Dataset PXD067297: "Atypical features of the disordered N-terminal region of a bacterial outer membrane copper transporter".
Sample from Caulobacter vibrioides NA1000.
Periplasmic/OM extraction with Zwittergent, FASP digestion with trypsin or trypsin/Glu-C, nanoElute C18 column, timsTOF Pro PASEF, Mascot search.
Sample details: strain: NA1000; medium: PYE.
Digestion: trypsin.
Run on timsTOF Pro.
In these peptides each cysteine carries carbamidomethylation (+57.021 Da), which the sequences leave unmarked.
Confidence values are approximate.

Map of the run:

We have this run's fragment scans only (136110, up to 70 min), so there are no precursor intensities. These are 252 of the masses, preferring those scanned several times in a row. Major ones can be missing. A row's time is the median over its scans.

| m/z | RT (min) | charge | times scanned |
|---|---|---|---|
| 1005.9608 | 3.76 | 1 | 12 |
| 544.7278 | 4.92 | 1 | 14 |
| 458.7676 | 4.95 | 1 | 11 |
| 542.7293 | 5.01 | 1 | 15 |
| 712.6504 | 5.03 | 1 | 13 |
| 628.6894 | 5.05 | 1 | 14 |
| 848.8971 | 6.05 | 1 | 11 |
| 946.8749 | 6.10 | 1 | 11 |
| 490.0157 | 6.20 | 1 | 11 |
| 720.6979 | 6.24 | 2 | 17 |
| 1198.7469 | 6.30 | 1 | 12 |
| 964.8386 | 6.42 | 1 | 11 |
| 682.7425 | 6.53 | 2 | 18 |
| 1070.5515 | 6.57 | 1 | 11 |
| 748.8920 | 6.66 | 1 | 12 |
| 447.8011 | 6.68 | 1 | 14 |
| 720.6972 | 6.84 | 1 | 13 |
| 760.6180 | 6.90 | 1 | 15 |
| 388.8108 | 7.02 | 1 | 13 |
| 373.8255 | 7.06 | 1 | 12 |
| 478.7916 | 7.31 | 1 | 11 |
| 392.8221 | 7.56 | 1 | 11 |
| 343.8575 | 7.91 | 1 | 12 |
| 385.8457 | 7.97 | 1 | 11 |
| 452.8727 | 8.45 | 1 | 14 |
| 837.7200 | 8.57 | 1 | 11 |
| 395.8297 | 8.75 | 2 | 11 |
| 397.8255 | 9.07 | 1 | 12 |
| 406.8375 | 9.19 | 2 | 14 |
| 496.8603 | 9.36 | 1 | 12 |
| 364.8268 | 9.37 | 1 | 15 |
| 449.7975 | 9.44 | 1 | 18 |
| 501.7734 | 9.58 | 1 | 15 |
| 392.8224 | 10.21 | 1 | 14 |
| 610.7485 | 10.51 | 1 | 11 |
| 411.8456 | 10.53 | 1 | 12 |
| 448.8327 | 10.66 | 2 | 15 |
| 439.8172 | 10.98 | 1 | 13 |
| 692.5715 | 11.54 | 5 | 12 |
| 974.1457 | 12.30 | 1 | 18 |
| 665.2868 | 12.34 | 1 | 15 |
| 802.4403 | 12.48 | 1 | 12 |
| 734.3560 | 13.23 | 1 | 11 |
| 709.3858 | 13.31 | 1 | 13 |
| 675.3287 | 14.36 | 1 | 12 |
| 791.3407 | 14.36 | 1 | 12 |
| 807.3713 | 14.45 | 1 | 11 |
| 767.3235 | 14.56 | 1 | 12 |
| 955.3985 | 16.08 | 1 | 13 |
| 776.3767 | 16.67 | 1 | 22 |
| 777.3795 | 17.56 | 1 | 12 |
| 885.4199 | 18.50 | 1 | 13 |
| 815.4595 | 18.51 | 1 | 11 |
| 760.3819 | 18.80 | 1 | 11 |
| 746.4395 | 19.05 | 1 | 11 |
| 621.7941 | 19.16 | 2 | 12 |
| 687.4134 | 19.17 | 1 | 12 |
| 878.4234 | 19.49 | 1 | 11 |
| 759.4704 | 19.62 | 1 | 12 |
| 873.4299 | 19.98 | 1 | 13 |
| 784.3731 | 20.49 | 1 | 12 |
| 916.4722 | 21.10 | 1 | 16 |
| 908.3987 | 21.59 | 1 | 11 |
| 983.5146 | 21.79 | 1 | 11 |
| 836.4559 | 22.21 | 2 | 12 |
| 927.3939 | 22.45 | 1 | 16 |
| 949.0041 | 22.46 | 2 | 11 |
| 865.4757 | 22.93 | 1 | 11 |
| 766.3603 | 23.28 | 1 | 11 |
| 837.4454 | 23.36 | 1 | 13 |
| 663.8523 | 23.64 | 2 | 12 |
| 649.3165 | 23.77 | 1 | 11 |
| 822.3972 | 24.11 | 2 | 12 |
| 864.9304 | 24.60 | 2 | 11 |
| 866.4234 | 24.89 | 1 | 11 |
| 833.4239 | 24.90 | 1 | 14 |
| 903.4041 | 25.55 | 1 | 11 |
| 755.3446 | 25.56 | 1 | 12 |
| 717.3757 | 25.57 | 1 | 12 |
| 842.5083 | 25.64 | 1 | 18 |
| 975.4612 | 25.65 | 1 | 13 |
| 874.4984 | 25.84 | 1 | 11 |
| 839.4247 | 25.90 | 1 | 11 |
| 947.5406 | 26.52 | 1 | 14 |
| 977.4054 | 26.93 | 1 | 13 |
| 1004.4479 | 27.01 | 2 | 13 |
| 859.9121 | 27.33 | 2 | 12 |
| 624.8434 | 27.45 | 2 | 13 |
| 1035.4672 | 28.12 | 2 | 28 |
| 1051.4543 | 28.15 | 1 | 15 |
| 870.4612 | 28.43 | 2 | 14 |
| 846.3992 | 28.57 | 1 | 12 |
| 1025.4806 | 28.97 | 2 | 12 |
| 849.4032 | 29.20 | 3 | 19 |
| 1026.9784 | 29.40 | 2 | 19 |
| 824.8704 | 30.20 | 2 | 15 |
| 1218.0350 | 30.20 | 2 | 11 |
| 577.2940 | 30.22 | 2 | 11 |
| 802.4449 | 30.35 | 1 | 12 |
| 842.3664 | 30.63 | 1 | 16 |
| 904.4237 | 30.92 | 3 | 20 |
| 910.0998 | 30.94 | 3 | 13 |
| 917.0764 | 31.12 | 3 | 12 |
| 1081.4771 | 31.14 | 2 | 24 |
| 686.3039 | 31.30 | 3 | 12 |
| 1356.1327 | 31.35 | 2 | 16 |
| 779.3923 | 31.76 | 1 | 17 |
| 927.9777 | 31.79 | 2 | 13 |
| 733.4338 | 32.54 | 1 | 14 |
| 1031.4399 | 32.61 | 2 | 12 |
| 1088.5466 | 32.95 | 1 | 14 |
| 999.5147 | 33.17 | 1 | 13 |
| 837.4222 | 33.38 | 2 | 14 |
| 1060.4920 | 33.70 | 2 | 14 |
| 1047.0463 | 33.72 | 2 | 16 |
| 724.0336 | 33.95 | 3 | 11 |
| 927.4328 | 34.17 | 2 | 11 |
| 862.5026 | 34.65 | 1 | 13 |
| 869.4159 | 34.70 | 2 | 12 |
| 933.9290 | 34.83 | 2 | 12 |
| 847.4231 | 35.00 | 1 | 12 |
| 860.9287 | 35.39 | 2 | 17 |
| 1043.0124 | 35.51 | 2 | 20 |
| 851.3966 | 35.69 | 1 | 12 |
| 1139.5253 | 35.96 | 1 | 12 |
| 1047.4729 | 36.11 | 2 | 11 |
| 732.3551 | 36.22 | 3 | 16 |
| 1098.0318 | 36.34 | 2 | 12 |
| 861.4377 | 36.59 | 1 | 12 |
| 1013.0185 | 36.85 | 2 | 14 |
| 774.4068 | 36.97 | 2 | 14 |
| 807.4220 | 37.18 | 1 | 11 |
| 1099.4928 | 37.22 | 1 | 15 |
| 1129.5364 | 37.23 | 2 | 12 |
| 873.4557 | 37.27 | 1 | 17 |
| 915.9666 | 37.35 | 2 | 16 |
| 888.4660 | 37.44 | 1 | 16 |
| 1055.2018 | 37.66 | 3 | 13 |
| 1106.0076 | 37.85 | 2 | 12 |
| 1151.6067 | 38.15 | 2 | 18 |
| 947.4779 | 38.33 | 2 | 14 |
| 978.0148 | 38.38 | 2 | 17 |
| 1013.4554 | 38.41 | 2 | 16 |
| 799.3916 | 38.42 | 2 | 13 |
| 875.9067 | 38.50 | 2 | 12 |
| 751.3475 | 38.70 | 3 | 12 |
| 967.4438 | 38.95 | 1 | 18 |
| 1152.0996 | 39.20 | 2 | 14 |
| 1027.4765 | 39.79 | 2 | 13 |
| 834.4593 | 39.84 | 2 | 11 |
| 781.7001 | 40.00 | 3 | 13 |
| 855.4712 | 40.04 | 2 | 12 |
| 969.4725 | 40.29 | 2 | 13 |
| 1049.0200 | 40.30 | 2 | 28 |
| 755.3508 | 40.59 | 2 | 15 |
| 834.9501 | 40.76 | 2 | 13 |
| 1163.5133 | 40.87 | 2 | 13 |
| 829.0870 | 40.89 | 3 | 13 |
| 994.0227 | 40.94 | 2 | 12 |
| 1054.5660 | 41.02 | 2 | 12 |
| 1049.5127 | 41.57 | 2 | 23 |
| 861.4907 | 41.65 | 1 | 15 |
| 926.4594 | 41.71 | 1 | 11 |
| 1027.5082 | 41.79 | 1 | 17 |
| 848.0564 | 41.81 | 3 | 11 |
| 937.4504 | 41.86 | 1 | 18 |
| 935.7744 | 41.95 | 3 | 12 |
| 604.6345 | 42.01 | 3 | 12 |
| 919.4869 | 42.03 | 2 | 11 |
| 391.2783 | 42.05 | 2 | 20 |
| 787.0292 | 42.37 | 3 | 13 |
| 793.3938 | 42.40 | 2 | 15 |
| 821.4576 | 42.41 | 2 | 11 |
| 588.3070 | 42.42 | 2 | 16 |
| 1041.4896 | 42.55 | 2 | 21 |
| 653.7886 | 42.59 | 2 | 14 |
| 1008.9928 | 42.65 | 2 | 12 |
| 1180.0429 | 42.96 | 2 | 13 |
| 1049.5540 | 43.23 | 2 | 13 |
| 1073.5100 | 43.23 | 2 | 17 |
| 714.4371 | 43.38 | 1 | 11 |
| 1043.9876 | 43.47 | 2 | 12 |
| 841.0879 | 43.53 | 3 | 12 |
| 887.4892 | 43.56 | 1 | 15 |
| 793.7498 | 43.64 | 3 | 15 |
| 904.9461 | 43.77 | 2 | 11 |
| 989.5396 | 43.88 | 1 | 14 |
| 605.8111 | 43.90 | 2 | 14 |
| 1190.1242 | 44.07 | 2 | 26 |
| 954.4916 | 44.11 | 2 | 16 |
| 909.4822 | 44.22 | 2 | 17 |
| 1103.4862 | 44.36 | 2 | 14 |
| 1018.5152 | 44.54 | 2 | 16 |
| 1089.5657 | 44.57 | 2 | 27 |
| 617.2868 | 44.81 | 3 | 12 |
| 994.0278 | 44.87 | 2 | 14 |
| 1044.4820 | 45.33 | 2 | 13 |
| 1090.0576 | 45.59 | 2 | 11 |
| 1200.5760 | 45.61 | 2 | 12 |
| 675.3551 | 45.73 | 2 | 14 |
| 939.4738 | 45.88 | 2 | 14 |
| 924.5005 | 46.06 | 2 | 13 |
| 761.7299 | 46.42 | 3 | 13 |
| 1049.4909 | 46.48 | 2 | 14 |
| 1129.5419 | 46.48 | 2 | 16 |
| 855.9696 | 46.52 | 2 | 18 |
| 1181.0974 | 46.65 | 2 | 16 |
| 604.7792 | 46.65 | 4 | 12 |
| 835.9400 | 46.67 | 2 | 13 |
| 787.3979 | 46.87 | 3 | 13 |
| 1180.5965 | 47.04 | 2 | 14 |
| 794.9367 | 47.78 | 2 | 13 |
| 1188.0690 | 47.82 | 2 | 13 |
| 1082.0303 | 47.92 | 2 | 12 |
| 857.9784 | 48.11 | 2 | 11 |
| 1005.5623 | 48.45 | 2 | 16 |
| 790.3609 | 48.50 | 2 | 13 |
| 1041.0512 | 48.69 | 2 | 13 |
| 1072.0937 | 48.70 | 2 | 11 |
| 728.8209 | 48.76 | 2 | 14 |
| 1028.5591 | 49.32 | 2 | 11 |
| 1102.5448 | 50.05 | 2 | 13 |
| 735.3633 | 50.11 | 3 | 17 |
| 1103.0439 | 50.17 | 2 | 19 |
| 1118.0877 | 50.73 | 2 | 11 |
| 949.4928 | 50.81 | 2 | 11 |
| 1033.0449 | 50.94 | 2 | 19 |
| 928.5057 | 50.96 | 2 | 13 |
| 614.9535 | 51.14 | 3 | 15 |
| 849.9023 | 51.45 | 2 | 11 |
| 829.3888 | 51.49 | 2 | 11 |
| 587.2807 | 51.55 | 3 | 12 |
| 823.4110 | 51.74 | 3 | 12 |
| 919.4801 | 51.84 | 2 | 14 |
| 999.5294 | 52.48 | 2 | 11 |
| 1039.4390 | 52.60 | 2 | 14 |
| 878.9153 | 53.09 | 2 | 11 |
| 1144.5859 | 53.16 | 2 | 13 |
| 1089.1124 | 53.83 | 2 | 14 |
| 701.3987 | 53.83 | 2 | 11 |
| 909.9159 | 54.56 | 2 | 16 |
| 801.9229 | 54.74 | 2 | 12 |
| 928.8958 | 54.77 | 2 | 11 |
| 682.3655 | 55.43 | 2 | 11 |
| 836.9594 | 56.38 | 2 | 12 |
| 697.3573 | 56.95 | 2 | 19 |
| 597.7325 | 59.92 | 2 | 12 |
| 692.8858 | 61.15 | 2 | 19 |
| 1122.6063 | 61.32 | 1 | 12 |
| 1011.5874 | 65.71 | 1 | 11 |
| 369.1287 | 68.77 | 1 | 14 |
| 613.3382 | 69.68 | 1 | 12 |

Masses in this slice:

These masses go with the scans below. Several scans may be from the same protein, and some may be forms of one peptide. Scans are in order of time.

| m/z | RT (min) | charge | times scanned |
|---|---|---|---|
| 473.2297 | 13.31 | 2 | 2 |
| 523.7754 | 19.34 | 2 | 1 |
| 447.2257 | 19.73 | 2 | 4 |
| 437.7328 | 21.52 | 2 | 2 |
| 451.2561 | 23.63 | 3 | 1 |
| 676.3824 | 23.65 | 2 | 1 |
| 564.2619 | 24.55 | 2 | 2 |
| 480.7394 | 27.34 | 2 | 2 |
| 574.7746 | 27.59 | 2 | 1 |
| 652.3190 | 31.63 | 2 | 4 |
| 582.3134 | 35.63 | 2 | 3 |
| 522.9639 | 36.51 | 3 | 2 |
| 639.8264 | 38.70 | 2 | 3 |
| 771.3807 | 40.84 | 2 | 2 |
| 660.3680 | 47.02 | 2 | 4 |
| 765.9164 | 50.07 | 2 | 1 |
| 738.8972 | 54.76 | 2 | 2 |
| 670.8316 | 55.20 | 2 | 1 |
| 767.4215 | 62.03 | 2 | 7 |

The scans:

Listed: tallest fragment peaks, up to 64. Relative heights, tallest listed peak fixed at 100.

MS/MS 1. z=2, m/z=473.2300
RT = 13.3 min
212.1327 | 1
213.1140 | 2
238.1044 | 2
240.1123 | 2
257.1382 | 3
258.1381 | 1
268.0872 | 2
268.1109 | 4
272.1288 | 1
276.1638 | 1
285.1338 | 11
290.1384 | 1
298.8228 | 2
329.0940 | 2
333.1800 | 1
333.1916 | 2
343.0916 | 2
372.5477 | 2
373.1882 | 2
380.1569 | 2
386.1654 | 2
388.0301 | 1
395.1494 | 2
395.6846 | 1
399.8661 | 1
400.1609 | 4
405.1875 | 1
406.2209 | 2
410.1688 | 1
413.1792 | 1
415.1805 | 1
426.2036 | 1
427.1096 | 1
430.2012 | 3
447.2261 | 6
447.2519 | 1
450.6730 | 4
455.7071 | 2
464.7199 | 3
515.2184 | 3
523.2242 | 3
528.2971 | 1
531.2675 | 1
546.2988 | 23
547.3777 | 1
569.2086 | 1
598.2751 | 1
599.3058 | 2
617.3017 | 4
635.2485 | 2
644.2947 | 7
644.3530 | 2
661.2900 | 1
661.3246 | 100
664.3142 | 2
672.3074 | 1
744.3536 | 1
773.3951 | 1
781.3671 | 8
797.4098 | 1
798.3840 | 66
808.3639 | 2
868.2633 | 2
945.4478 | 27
Shortlist:
1. FHDVNGTR 99%
Identified fragments:
y6: 661.3246
y7: 798.3840
precursor: 945.4478
y5: 546.2988
b2: 285.1338
y6-17: 644.2947
y4: 447.2261
b3: 400.1609
precursor-17^2: 464.7199
y4-17: 430.2012
a2: 257.1382
int. DVNG: 386.1654
y2: 276.1638

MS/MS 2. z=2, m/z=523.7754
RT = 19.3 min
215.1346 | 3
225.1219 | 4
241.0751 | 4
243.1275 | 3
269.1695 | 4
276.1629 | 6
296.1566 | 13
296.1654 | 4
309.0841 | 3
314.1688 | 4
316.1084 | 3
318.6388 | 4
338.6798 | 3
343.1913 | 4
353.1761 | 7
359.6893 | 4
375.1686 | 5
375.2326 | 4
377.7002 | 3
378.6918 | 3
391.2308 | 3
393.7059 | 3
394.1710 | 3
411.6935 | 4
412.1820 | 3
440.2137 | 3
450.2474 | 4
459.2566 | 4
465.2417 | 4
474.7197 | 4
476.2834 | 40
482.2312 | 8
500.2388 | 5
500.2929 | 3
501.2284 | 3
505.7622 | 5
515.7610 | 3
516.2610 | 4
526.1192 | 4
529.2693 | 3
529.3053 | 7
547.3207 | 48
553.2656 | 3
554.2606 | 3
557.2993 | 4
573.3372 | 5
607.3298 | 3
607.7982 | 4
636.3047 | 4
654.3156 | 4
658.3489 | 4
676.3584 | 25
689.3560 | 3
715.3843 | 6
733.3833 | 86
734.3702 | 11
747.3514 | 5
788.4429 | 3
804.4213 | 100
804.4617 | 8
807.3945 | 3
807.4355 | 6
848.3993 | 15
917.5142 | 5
Shortlist:
1. ELAGEATVTR 99%
Identified fragments:
y8: 804.4213
y7: 733.3833
y5: 547.3207
y4: 476.2834
y6: 676.3584
b3-18: 296.1566
b5-18: 482.2312
y5-18: 529.3053
b4-18: 353.1761
y7-18: 715.3843
y2: 276.1629
b5: 500.2388
y9: 917.5142
b3: 314.1688
b7-18: 654.3156
y9^2: 459.2566
y9-18^2: 450.2474
y3: 375.2326
b2-18: 225.1219
y6-18: 658.3489
y8-18^2: 393.7059
b6-18: 553.2656
y6^2: 338.6798

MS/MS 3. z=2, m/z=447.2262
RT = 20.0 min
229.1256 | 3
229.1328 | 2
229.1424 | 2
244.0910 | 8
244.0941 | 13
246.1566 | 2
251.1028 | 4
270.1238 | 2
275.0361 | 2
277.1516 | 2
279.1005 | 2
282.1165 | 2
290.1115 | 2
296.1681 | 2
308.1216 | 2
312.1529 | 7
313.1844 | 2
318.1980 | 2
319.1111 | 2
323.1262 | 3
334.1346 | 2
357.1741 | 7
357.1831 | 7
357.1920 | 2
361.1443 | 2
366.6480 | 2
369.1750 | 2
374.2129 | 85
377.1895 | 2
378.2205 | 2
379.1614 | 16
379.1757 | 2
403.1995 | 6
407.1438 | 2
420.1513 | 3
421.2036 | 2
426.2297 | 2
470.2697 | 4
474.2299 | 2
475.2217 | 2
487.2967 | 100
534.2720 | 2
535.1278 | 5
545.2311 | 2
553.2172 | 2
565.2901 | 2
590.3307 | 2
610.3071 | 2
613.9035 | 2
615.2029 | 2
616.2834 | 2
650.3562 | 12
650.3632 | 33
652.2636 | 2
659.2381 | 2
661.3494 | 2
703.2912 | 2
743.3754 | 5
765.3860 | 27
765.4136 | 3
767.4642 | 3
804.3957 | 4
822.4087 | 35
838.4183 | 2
Shortlist:
1. AGDYLGAAR 99%
Identified fragments:
y5: 487.2967
y4: 374.2129
y8: 822.4087
y6: 650.3632
y7: 765.3860
b3: 244.0941
y8-17^2: 403.1995
y5-17: 470.2697
y8-18: 804.3957
y2-17: 229.1328
y2: 246.1566
y4-17: 357.1920
int. LGAA: 313.1844
int. YL: 277.1516

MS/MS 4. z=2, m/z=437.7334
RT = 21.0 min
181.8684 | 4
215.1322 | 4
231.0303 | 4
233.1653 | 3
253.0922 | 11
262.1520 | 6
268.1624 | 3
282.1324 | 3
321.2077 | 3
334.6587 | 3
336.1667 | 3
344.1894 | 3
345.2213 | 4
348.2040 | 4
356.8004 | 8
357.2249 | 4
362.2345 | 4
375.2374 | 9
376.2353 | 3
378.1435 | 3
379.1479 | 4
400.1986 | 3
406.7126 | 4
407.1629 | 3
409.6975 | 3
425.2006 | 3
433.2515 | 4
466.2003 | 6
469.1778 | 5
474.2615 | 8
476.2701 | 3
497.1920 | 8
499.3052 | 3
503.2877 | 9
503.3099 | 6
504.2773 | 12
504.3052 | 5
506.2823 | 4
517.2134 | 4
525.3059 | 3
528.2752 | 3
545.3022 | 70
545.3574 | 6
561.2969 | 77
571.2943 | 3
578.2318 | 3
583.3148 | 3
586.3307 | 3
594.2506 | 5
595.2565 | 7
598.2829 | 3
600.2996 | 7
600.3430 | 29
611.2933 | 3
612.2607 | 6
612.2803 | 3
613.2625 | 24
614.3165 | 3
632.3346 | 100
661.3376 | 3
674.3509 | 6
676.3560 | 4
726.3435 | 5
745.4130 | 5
Shortlist:
1. ELAGELSR 95%
Identified fragments:
y6: 632.3346
y5: 561.2969
y4: 504.2773
y3: 375.2374
y2: 262.1520
y7: 745.4130
y3-18: 357.2249
y6-18: 614.3165

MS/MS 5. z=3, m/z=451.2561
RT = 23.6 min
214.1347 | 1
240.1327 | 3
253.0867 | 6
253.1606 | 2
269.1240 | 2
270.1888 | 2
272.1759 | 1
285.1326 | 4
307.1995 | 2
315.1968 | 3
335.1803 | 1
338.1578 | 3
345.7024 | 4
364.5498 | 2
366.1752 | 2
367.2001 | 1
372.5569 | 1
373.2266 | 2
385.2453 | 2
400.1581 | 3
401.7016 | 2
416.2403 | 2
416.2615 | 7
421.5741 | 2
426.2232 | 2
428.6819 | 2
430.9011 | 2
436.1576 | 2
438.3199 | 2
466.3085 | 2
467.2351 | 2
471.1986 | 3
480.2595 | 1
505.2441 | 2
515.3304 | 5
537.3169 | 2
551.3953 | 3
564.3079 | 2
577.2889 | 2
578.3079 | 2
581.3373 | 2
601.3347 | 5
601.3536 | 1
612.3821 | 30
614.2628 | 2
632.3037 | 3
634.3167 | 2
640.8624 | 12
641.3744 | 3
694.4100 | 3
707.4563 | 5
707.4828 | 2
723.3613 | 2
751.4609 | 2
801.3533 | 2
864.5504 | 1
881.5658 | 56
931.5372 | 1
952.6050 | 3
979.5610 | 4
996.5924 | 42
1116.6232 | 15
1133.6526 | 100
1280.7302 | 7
Shortlist:
1. AFHDIRPVIQR 99%
Identified fragments:
y9: 1133.6526
y7: 881.5658
y8: 996.5924
y5: 612.3821
y9-17: 1116.6232
y10^2: 640.8624
y3: 416.2615
y10: 1280.7302
y4: 515.3304
y8-17: 979.5610
int. FH: 285.1326
int. FHD: 400.1581
b4: 471.1986
b3-18: 338.1578
int. HDI: 366.1752
y6-17: 751.4609
b6-17: 723.3613

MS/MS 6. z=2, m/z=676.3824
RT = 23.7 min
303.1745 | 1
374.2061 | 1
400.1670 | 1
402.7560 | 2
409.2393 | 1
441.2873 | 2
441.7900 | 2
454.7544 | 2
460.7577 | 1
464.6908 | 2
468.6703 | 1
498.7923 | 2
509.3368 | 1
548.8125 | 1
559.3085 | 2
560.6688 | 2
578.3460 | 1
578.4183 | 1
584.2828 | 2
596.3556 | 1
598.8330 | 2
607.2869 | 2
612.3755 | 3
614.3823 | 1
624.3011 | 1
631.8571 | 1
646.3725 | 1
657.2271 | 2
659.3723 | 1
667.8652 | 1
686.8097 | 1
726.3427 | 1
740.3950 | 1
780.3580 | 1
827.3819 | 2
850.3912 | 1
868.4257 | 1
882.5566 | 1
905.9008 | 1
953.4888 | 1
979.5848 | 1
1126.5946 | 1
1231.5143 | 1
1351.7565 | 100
Shortlist:
1. AFHDIRPVIQR 65%
Identified fragments:
precursor: 1351.7565
y5: 612.3755
b5: 584.2828
y7^2 13C: 441.7900
y7^2: 441.2873
y8^2: 498.7923
precursor-17^2: 667.8652
y2: 303.1745
y10-18^2: 631.8571
b6: 740.3950
y8-17: 979.5848

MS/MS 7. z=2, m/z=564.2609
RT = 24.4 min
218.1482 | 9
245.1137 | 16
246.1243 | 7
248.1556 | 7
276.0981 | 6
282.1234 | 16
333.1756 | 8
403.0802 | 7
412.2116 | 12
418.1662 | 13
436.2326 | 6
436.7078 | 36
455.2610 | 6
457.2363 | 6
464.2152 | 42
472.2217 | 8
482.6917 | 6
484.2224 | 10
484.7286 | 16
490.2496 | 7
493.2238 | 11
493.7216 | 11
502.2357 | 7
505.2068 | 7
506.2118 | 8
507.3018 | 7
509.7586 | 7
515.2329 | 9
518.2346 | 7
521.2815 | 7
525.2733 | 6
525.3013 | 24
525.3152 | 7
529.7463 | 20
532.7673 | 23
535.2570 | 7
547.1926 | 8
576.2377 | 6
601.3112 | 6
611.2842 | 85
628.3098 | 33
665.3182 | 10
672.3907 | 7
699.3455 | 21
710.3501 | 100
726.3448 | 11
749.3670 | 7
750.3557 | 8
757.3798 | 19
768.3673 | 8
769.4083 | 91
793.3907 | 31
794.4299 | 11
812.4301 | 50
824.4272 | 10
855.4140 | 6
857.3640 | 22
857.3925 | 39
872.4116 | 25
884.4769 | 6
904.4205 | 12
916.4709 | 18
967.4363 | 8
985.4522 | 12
Shortlist:
1. AAQM[Oxidation]VFMDAK 99%
Identified fragments:
y6: 710.3501
y5: 611.2842
y4: 464.2152
y7: 857.3925
y7-64: 793.3907
y8: 985.4522
y8^2 13C: 493.7216
y8^2: 493.2238
y8-18^2: 484.2224
y2: 218.1482
y8-18: 967.4363
y3: 333.1756

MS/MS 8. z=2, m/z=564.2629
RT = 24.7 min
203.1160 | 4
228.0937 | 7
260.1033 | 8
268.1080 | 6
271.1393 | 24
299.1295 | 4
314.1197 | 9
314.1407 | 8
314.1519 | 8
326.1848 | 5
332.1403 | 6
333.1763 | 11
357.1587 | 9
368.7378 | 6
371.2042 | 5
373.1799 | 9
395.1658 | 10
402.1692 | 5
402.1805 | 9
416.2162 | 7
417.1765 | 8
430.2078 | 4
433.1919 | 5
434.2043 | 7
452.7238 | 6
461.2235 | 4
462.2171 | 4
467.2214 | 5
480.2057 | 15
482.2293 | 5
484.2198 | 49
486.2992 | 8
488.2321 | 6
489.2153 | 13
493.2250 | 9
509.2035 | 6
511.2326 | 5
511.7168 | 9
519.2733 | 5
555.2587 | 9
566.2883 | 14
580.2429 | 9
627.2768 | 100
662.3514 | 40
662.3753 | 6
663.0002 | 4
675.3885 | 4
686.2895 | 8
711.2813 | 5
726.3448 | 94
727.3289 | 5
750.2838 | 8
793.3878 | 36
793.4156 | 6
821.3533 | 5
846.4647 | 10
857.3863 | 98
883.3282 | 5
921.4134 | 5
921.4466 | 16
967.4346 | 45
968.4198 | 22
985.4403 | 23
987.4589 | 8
The same precursor as scan 7 and at about the same time. A modification may sit on another residue here, which would move the fragments between the two sites. Recurring here: that scan's y3, y7, y8 and y8^2.
Shortlist:
1. AAQMVFM[Oxidation]DAK 99%
Identified fragments:
y5: 627.2768
y7: 857.3863
y6: 726.3448
b5-17: 484.2198
y8-18: 967.4346
y6-64: 662.3514
y7-64: 793.3878
b3: 271.1393
y8: 985.4403
y8-17: 968.4198
y8-64: 921.4466
y4: 480.2057
y3: 333.1763
precursor-18^2: 555.2587
y8^2: 493.2250
b4: 402.1805
y5^2: 314.1407
int. QM: 260.1033
int. VFM[Oxidation]D: 509.2035
int. AQMV: 430.2078
y8-64^2: 461.2235

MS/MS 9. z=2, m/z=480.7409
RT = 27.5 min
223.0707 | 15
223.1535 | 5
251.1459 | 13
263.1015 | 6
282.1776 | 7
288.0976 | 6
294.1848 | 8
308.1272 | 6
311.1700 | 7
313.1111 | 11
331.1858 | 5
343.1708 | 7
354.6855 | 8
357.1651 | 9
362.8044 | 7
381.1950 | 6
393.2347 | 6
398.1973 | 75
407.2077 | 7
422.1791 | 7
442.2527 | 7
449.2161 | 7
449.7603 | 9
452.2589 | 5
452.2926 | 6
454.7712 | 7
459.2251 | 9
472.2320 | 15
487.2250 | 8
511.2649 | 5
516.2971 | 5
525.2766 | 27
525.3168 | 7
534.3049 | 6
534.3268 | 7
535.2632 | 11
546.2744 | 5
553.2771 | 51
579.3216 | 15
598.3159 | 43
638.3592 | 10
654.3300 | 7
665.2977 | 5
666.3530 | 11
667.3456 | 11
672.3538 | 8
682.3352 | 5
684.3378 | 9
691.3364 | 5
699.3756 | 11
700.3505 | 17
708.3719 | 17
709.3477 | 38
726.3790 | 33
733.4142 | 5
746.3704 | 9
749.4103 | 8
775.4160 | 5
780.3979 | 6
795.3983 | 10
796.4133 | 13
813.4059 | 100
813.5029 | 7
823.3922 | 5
Shortlist:
1. FSQSLHLE 99%
Identified fragments:
y7: 813.4059
y3: 398.1973
y5: 598.3159
y6-17: 709.3477
y6: 726.3790
b6: 700.3505
y6-18: 708.3719
precursor-17^2: 472.2320
b7-17: 796.4133
y7-18: 795.3983
y6-18^2: 354.6855
y7^2: 407.2077
b6-18: 682.3352

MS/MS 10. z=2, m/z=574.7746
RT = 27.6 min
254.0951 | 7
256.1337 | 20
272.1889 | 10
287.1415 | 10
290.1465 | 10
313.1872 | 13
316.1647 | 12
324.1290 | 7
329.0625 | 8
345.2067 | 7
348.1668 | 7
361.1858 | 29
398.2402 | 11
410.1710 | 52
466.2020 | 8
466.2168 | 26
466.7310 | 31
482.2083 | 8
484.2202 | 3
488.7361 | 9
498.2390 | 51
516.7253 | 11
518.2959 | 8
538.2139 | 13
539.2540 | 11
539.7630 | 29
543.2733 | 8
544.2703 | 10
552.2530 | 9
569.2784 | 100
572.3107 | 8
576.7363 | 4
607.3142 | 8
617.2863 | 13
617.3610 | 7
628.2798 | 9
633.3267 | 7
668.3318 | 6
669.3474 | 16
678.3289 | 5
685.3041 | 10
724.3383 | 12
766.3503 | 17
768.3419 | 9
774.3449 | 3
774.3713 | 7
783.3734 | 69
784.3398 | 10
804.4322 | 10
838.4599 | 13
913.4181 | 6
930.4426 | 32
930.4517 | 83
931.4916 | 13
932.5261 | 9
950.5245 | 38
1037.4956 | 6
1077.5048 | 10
Shortlist:
1. AFFDVAHDAR 99%
Identified fragments:
y5: 569.2784
y7: 783.3734
int. FFD: 410.1710
y4: 498.2390
y8: 930.4426
y3: 361.1858
y7-17: 766.3503
y9^2: 539.2540
y9: 1077.5048
y5-17: 552.2530
int. AHD: 324.1290
b3-18: 348.1668
y8-17: 913.4181

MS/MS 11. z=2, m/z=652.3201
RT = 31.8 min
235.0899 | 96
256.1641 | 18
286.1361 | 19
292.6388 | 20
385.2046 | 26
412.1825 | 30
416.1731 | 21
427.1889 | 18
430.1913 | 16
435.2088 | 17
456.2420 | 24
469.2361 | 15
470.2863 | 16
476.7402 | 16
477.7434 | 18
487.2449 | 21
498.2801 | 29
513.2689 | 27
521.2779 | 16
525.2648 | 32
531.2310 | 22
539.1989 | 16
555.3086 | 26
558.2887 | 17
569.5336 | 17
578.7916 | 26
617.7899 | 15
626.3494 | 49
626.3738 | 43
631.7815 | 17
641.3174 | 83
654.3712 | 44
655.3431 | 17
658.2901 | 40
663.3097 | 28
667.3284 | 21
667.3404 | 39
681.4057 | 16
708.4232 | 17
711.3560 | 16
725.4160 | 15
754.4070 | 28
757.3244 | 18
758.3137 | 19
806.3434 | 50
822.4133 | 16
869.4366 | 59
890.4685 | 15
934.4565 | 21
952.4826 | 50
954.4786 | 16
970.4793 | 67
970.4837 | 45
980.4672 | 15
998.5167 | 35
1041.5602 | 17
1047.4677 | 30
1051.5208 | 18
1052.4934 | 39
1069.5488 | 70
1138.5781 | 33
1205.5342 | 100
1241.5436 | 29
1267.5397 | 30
Shortlist:
1. VLGDLGAGADTVSE 99%
Identified fragments:
y2: 235.0899
b12: 1069.5488
b10: 869.4366
y9: 806.3434
b11-18: 952.4826
b7: 626.3494
b11: 970.4837
b13-18: 1138.5781
b9: 754.4070
b6: 555.3086
b4: 385.2046
int. LGD: 286.1361
a12: 1041.5602
y4: 435.2088

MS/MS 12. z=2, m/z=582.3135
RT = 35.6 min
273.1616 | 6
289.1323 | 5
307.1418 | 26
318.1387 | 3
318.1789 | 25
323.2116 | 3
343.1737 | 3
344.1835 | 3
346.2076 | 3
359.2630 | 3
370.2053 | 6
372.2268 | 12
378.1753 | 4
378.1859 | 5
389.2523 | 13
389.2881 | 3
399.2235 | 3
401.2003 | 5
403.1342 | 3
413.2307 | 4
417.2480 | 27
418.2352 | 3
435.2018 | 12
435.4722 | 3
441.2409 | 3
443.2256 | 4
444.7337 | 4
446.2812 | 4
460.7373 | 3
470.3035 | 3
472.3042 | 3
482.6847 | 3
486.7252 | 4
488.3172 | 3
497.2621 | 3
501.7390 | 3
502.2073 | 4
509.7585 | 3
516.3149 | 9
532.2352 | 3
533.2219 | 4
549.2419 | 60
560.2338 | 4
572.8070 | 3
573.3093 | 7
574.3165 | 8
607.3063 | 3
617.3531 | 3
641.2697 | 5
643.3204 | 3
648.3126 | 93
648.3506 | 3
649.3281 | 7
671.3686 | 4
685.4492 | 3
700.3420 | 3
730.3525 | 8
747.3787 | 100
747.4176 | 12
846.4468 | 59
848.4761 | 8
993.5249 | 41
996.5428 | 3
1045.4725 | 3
Shortlist:
1. GLFVVVNGACK 99%
Identified fragments:
y7: 747.3787
y6: 648.3126
y5: 549.2419
y8: 846.4468
y9: 993.5249
b4: 417.2480
y2: 307.1418
b3: 318.1789
a4: 389.2523
y4: 435.2018
b5: 516.3149
y7-17: 730.3525
precursor-18^2: 573.3093
int. VVNG: 370.2053
y2-18: 289.1323
y3: 378.1753
y9^2: 497.2621

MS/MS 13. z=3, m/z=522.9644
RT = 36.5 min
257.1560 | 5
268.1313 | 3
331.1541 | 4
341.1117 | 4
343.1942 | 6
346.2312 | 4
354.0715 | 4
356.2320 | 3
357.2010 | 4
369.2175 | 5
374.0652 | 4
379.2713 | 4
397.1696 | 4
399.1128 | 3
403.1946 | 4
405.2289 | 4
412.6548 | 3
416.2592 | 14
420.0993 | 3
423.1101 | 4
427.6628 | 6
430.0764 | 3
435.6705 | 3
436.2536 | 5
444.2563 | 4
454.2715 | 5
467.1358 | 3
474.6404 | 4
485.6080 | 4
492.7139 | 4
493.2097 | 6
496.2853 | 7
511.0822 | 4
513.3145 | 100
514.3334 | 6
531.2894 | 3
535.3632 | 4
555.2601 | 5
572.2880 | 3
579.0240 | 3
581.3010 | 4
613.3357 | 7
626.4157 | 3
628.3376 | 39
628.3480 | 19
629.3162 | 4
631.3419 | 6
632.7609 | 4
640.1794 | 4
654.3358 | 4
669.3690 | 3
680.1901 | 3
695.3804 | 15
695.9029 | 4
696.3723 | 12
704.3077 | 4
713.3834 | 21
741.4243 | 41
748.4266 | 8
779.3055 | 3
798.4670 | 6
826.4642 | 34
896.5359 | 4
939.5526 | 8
Shortlist:
1. ASDKPITIIDPALGR 90%
Identified fragments:
y5: 513.3145
y7: 741.4243
y6: 628.3376
b8: 826.4642
b7: 713.3834
b7-18: 695.3804
y4: 416.2592
y14^2: 748.4266
b9: 939.5526
y5-17: 496.2853
a8: 798.4670
y5^2: 257.1560
b7^2: 357.2010
y13-18^2: 695.9029
b8-17^2: 405.2289

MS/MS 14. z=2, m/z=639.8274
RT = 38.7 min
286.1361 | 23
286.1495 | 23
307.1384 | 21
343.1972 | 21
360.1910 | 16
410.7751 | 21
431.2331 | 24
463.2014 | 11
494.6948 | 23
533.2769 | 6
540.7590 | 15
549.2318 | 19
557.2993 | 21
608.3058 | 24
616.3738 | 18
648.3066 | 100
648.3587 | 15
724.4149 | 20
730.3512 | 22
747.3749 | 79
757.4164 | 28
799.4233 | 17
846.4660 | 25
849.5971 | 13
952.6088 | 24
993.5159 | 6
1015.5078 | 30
Compared with scan 12, this peptide measures about 115.03 Da heavier. Shared peaks include scan 12's y2, y5, y6, y7, y8 and y9.
Shortlist:
1. DGLFVVVNGACK 90%
Identified fragments:
y6: 648.3066
y7: 747.3749
y8: 846.4660
b3: 286.1361
y7-17: 730.3512
y2: 307.1384
y5: 549.2318
y9: 993.5159

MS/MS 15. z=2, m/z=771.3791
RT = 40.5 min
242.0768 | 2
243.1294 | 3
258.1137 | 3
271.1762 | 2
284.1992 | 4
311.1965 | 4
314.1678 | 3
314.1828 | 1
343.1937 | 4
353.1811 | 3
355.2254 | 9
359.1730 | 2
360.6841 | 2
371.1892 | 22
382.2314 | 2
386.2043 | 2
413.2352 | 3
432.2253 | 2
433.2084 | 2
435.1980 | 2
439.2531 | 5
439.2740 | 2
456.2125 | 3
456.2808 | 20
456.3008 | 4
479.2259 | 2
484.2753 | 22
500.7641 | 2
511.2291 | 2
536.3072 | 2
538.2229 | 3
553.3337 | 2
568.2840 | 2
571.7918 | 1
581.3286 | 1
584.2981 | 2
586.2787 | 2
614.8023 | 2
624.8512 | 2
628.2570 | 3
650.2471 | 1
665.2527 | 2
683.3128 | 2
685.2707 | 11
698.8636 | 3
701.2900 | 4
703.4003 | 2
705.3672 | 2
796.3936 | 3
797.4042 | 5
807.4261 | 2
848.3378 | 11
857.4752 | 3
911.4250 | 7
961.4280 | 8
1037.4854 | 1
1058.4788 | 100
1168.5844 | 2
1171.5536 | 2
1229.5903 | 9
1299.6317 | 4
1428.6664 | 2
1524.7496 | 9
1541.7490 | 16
Shortlist:
1. LEAGLPLYGHDLDE 99%
Identified fragments:
y9: 1058.4788
b5: 484.2753
b4: 371.1892
a5: 456.2808
precursor: 1541.7490
y7: 848.3378
y6: 685.2707
y8: 961.4280
y12: 1299.6317
b4-18: 353.1811
b2: 243.1294
y5: 628.2570
b3: 314.1678
b8: 857.4752
a6: 553.3337
int. PLYGHD: 683.3128
y10: 1171.5536
y11^2: 614.8023
y13: 1428.6664
int. PLYGH: 568.2840
y10^2: 586.2787
b6: 581.3286

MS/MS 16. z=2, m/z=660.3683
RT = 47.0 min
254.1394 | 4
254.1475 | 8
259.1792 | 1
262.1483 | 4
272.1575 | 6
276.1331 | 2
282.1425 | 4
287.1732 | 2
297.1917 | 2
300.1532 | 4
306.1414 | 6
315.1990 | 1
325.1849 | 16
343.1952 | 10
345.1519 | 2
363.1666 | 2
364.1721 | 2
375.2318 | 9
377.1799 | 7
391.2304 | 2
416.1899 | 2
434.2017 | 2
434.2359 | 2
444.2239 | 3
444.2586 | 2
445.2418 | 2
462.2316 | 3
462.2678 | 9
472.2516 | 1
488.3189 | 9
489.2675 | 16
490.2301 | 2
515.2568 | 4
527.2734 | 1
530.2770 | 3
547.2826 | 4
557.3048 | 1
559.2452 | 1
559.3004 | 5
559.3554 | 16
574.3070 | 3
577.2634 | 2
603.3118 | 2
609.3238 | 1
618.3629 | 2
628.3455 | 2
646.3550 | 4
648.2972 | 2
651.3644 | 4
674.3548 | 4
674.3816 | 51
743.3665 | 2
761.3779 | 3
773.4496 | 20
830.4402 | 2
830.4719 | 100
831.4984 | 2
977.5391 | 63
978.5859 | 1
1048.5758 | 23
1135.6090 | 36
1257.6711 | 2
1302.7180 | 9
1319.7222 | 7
Shortlist:
1. ALSAFGVDAIISR 99%
Identified fragments:
y8: 830.4719
y9: 977.5391
y6: 674.3816
y11: 1135.6090
y10: 1048.5758
y7: 773.4496
y5: 559.3554
b4-18: 325.1849
y9^2: 489.2675
b4: 343.1952
y3: 375.2318
y4: 488.3189
b3-18: 254.1475
precursor: 1319.7222
int. SAF: 306.1414
b3: 272.1575
y11-18^2: 559.3004
int. DAI: 300.1532
b7: 646.3550
precursor-18^2: 651.3644
b6: 547.2826
y2: 262.1483
b8: 761.3779
int. AFG: 276.1331
int. SAFG: 363.1666
b7-18: 628.3455
b8-18: 743.3665
a7: 618.3629
b5-18: 472.2516
a4: 315.1990

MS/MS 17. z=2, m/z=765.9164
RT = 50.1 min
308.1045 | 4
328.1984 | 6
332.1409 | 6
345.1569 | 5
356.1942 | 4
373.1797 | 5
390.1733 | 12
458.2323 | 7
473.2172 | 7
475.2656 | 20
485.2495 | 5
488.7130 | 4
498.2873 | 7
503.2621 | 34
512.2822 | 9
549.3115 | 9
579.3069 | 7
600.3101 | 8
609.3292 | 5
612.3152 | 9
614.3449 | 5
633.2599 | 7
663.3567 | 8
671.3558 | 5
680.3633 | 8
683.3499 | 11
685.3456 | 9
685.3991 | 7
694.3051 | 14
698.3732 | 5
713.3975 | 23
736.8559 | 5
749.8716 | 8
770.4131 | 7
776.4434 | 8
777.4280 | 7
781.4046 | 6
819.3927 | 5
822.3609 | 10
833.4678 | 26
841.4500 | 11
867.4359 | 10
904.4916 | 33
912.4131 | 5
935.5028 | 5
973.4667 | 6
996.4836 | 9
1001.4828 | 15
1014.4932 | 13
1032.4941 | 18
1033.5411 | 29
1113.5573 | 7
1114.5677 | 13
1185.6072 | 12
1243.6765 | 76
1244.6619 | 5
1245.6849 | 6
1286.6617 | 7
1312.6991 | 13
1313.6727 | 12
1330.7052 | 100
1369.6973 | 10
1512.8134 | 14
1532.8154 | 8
Shortlist:
1. TVSPIEAGLNFAVGR 99%
Identified fragments:
y13: 1330.7052
y12: 1243.6765
y9: 904.4916
y10: 1033.5411
y8: 833.4678
y13-18: 1312.6991
y13-17: 1313.6727
y5: 549.3115
y7: 776.4434
b7-18: 680.3633
y6: 663.3567
b5: 498.2873
b6-18: 609.3292
b7: 698.3732
int. AGLN: 356.1942

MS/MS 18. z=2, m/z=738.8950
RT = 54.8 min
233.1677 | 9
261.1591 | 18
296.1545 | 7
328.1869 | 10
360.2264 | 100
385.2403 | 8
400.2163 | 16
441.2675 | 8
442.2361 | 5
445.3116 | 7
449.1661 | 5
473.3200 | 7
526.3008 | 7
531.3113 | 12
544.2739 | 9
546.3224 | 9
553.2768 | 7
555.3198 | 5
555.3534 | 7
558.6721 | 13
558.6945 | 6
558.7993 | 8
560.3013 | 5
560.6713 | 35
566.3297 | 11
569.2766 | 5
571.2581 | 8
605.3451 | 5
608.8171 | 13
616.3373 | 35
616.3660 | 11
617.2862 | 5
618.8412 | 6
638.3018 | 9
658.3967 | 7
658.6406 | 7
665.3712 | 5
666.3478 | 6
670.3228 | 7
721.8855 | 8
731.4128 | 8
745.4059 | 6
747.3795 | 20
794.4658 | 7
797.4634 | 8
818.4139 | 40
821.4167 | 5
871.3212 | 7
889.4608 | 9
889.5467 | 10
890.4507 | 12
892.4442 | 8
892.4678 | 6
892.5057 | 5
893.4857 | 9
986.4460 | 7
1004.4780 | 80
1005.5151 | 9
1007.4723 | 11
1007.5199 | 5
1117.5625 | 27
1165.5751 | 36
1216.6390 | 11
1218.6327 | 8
Shortlist:
1. FLVIDAAMNDLVR 99%
Identified fragments:
b3: 360.2264
y9: 1004.4780
y7: 818.4139
y5: 616.3373
y10: 1117.5625
y6: 747.3795
b2: 261.1591
y11^2: 608.8171
y11: 1216.6390
int. VID: 328.1869
a2: 233.1677
y8: 889.4608
int. LVID: 441.2675
y12^2: 665.3712

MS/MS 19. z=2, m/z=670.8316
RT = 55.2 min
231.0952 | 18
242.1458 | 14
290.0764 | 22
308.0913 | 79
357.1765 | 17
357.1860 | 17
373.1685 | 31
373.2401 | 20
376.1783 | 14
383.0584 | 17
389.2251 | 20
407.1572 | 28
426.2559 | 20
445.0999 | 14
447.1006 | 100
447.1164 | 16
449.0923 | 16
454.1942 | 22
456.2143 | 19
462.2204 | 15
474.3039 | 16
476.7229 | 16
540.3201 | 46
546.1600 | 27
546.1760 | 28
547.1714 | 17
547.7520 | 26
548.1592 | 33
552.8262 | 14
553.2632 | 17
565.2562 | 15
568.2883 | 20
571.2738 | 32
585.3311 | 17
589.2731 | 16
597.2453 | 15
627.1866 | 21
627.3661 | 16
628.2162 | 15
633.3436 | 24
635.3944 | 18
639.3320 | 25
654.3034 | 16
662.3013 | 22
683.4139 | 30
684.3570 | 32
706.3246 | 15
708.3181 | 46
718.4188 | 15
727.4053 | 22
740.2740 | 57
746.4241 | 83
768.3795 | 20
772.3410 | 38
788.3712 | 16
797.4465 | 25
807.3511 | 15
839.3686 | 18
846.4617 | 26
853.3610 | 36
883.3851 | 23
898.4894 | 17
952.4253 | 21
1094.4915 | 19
Shortlist:
1. FLQLMLTSVCE 99%
Identified fragments:
b6: 746.4241
y2: 308.0913
y6: 708.3181
y3: 407.1572
b5: 633.3436
y2-18: 290.0764
b3: 389.2251
y7: 839.3686

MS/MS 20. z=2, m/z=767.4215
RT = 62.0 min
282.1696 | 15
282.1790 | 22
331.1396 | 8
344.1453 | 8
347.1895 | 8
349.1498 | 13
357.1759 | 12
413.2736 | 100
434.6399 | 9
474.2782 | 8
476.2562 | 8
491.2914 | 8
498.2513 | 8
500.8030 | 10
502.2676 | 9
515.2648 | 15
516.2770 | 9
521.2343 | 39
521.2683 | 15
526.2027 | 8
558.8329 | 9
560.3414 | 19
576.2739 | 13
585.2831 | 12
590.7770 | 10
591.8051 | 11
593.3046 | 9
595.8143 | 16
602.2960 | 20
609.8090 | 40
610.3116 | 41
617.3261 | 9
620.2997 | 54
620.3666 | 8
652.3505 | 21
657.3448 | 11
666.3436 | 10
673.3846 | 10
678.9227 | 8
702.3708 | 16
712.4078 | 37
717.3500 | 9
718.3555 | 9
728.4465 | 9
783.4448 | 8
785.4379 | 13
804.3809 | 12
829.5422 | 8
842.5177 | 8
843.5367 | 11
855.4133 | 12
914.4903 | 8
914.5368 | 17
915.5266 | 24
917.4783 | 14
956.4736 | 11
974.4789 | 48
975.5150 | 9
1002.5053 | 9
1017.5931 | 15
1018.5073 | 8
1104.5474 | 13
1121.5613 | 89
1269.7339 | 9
Shortlist:
1. VTSGGFAPSLGFPIAI 85%
Identified fragments:
y4: 413.2736
b12: 1121.5613
b7: 620.2997
b11: 974.4789
int. PIA: 282.1790
b7-18: 602.2960
y5: 560.3414
y9: 914.5368
b10: 917.4783
int. SGGF: 349.1498
b9: 804.3809
b11-18: 956.4736
b8: 717.3500

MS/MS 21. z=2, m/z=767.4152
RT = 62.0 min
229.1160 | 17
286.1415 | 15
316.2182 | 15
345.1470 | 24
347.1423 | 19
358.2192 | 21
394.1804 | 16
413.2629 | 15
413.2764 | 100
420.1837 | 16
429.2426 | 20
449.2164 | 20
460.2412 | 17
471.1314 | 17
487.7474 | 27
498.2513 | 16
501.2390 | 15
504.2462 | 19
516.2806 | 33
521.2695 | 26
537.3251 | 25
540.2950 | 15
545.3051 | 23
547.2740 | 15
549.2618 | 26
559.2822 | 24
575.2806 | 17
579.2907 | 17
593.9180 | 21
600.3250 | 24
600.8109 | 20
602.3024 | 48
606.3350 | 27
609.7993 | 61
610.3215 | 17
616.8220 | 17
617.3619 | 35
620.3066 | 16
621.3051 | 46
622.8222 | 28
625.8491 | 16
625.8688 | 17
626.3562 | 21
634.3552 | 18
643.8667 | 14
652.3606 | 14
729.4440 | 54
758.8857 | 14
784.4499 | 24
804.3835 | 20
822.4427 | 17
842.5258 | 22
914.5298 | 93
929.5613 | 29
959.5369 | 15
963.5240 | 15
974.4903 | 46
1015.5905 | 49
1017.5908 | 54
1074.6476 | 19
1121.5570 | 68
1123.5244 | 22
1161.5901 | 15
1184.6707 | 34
The same precursor as scan 20 and at about the same time. The peaks in common include scan 20's b7, b9, b11, b12, y4 and y9.
Shortlist:
1. VTSGGFAPSLGFPIAI 90%
Identified fragments:
y4: 413.2764
y9: 914.5298
b12: 1121.5570
b11: 974.4903
y6: 617.3619
a6: 521.2695
b6: 549.2618
b9: 804.3835
b7: 620.3066
y3: 316.2182

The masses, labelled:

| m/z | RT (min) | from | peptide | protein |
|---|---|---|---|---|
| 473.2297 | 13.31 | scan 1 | FHDVNGTR | hetN |
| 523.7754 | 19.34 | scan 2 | ELAGEATVTR | gcvT |
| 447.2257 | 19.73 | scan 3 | AGDYLGAAR | gcvT |
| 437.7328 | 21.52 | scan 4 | ELAGELSR | gcvT |
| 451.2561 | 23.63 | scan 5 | AFHDIRPVIQR | lysA |
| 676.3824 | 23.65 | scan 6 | AFHDIRPVIQR (uncertain) | lysA, if the peptide is right |
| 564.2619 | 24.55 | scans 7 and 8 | AAQM[Oxidation]VFMDAK | gcvT |
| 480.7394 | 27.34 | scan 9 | FSQSLHLE | hetN |
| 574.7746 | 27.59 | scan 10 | AFFDVAHDAR | FecR family protein (A0A0H3C6Q0) |
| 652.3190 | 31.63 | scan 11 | VLGDLGAGADTVSE | lysA |
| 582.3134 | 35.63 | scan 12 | GLFVVVNGACK | gcvT |
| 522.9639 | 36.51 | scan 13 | ASDKPITIIDPALGR | FecR family protein (A0A0H3C6Q0) |
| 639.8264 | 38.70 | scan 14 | DGLFVVVNGACK | gcvT |
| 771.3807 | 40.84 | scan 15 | LEAGLPLYGHDLDE | gcvT |
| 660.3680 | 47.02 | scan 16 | ALSAFGVDAIISR | gcvT |
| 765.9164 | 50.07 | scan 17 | TVSPIEAGLNFAVGR | gcvT |
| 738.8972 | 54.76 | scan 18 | FLVIDAAMNDLVR | lysA |
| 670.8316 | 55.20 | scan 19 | FLQLMLTSVCE | hetN |
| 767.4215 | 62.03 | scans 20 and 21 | VTSGGFAPSLGFPIAI | gcvT |

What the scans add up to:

- Scans 1, 9 and 19: 3 peptides of Ketoacyl reductase hetN (hetN, A0A0H3C620). These scans cover residues 108-118, 164-171 and 191-198 of its 266 residues.
- Scans 2, 3, 4, 7, 8, 12, 14, 15, 16, 17, 20 and 21: 10 peptides of aminomethyltransferase (gcvT, A0A0H3CD57). These scans cover residues 116-127, 137-146, 171-193, 237-265, 270-278, 282-289 and 319-334 of its 375 residues.
- Scans 5, 11 and 18: 3 peptides of Diaminopimelate decarboxylase (lysA, A0A0H3C9G7). These scans cover residues 73-86, 305-317 and 323-333 of its 421 residues. Scan 6 may belong here too.
- Scans 10 and 13: 2 peptides of FecR family protein (CCNA_01188, A0A0H3C6Q0). These scans cover residues 147-156 and 255-269 of its 307 residues.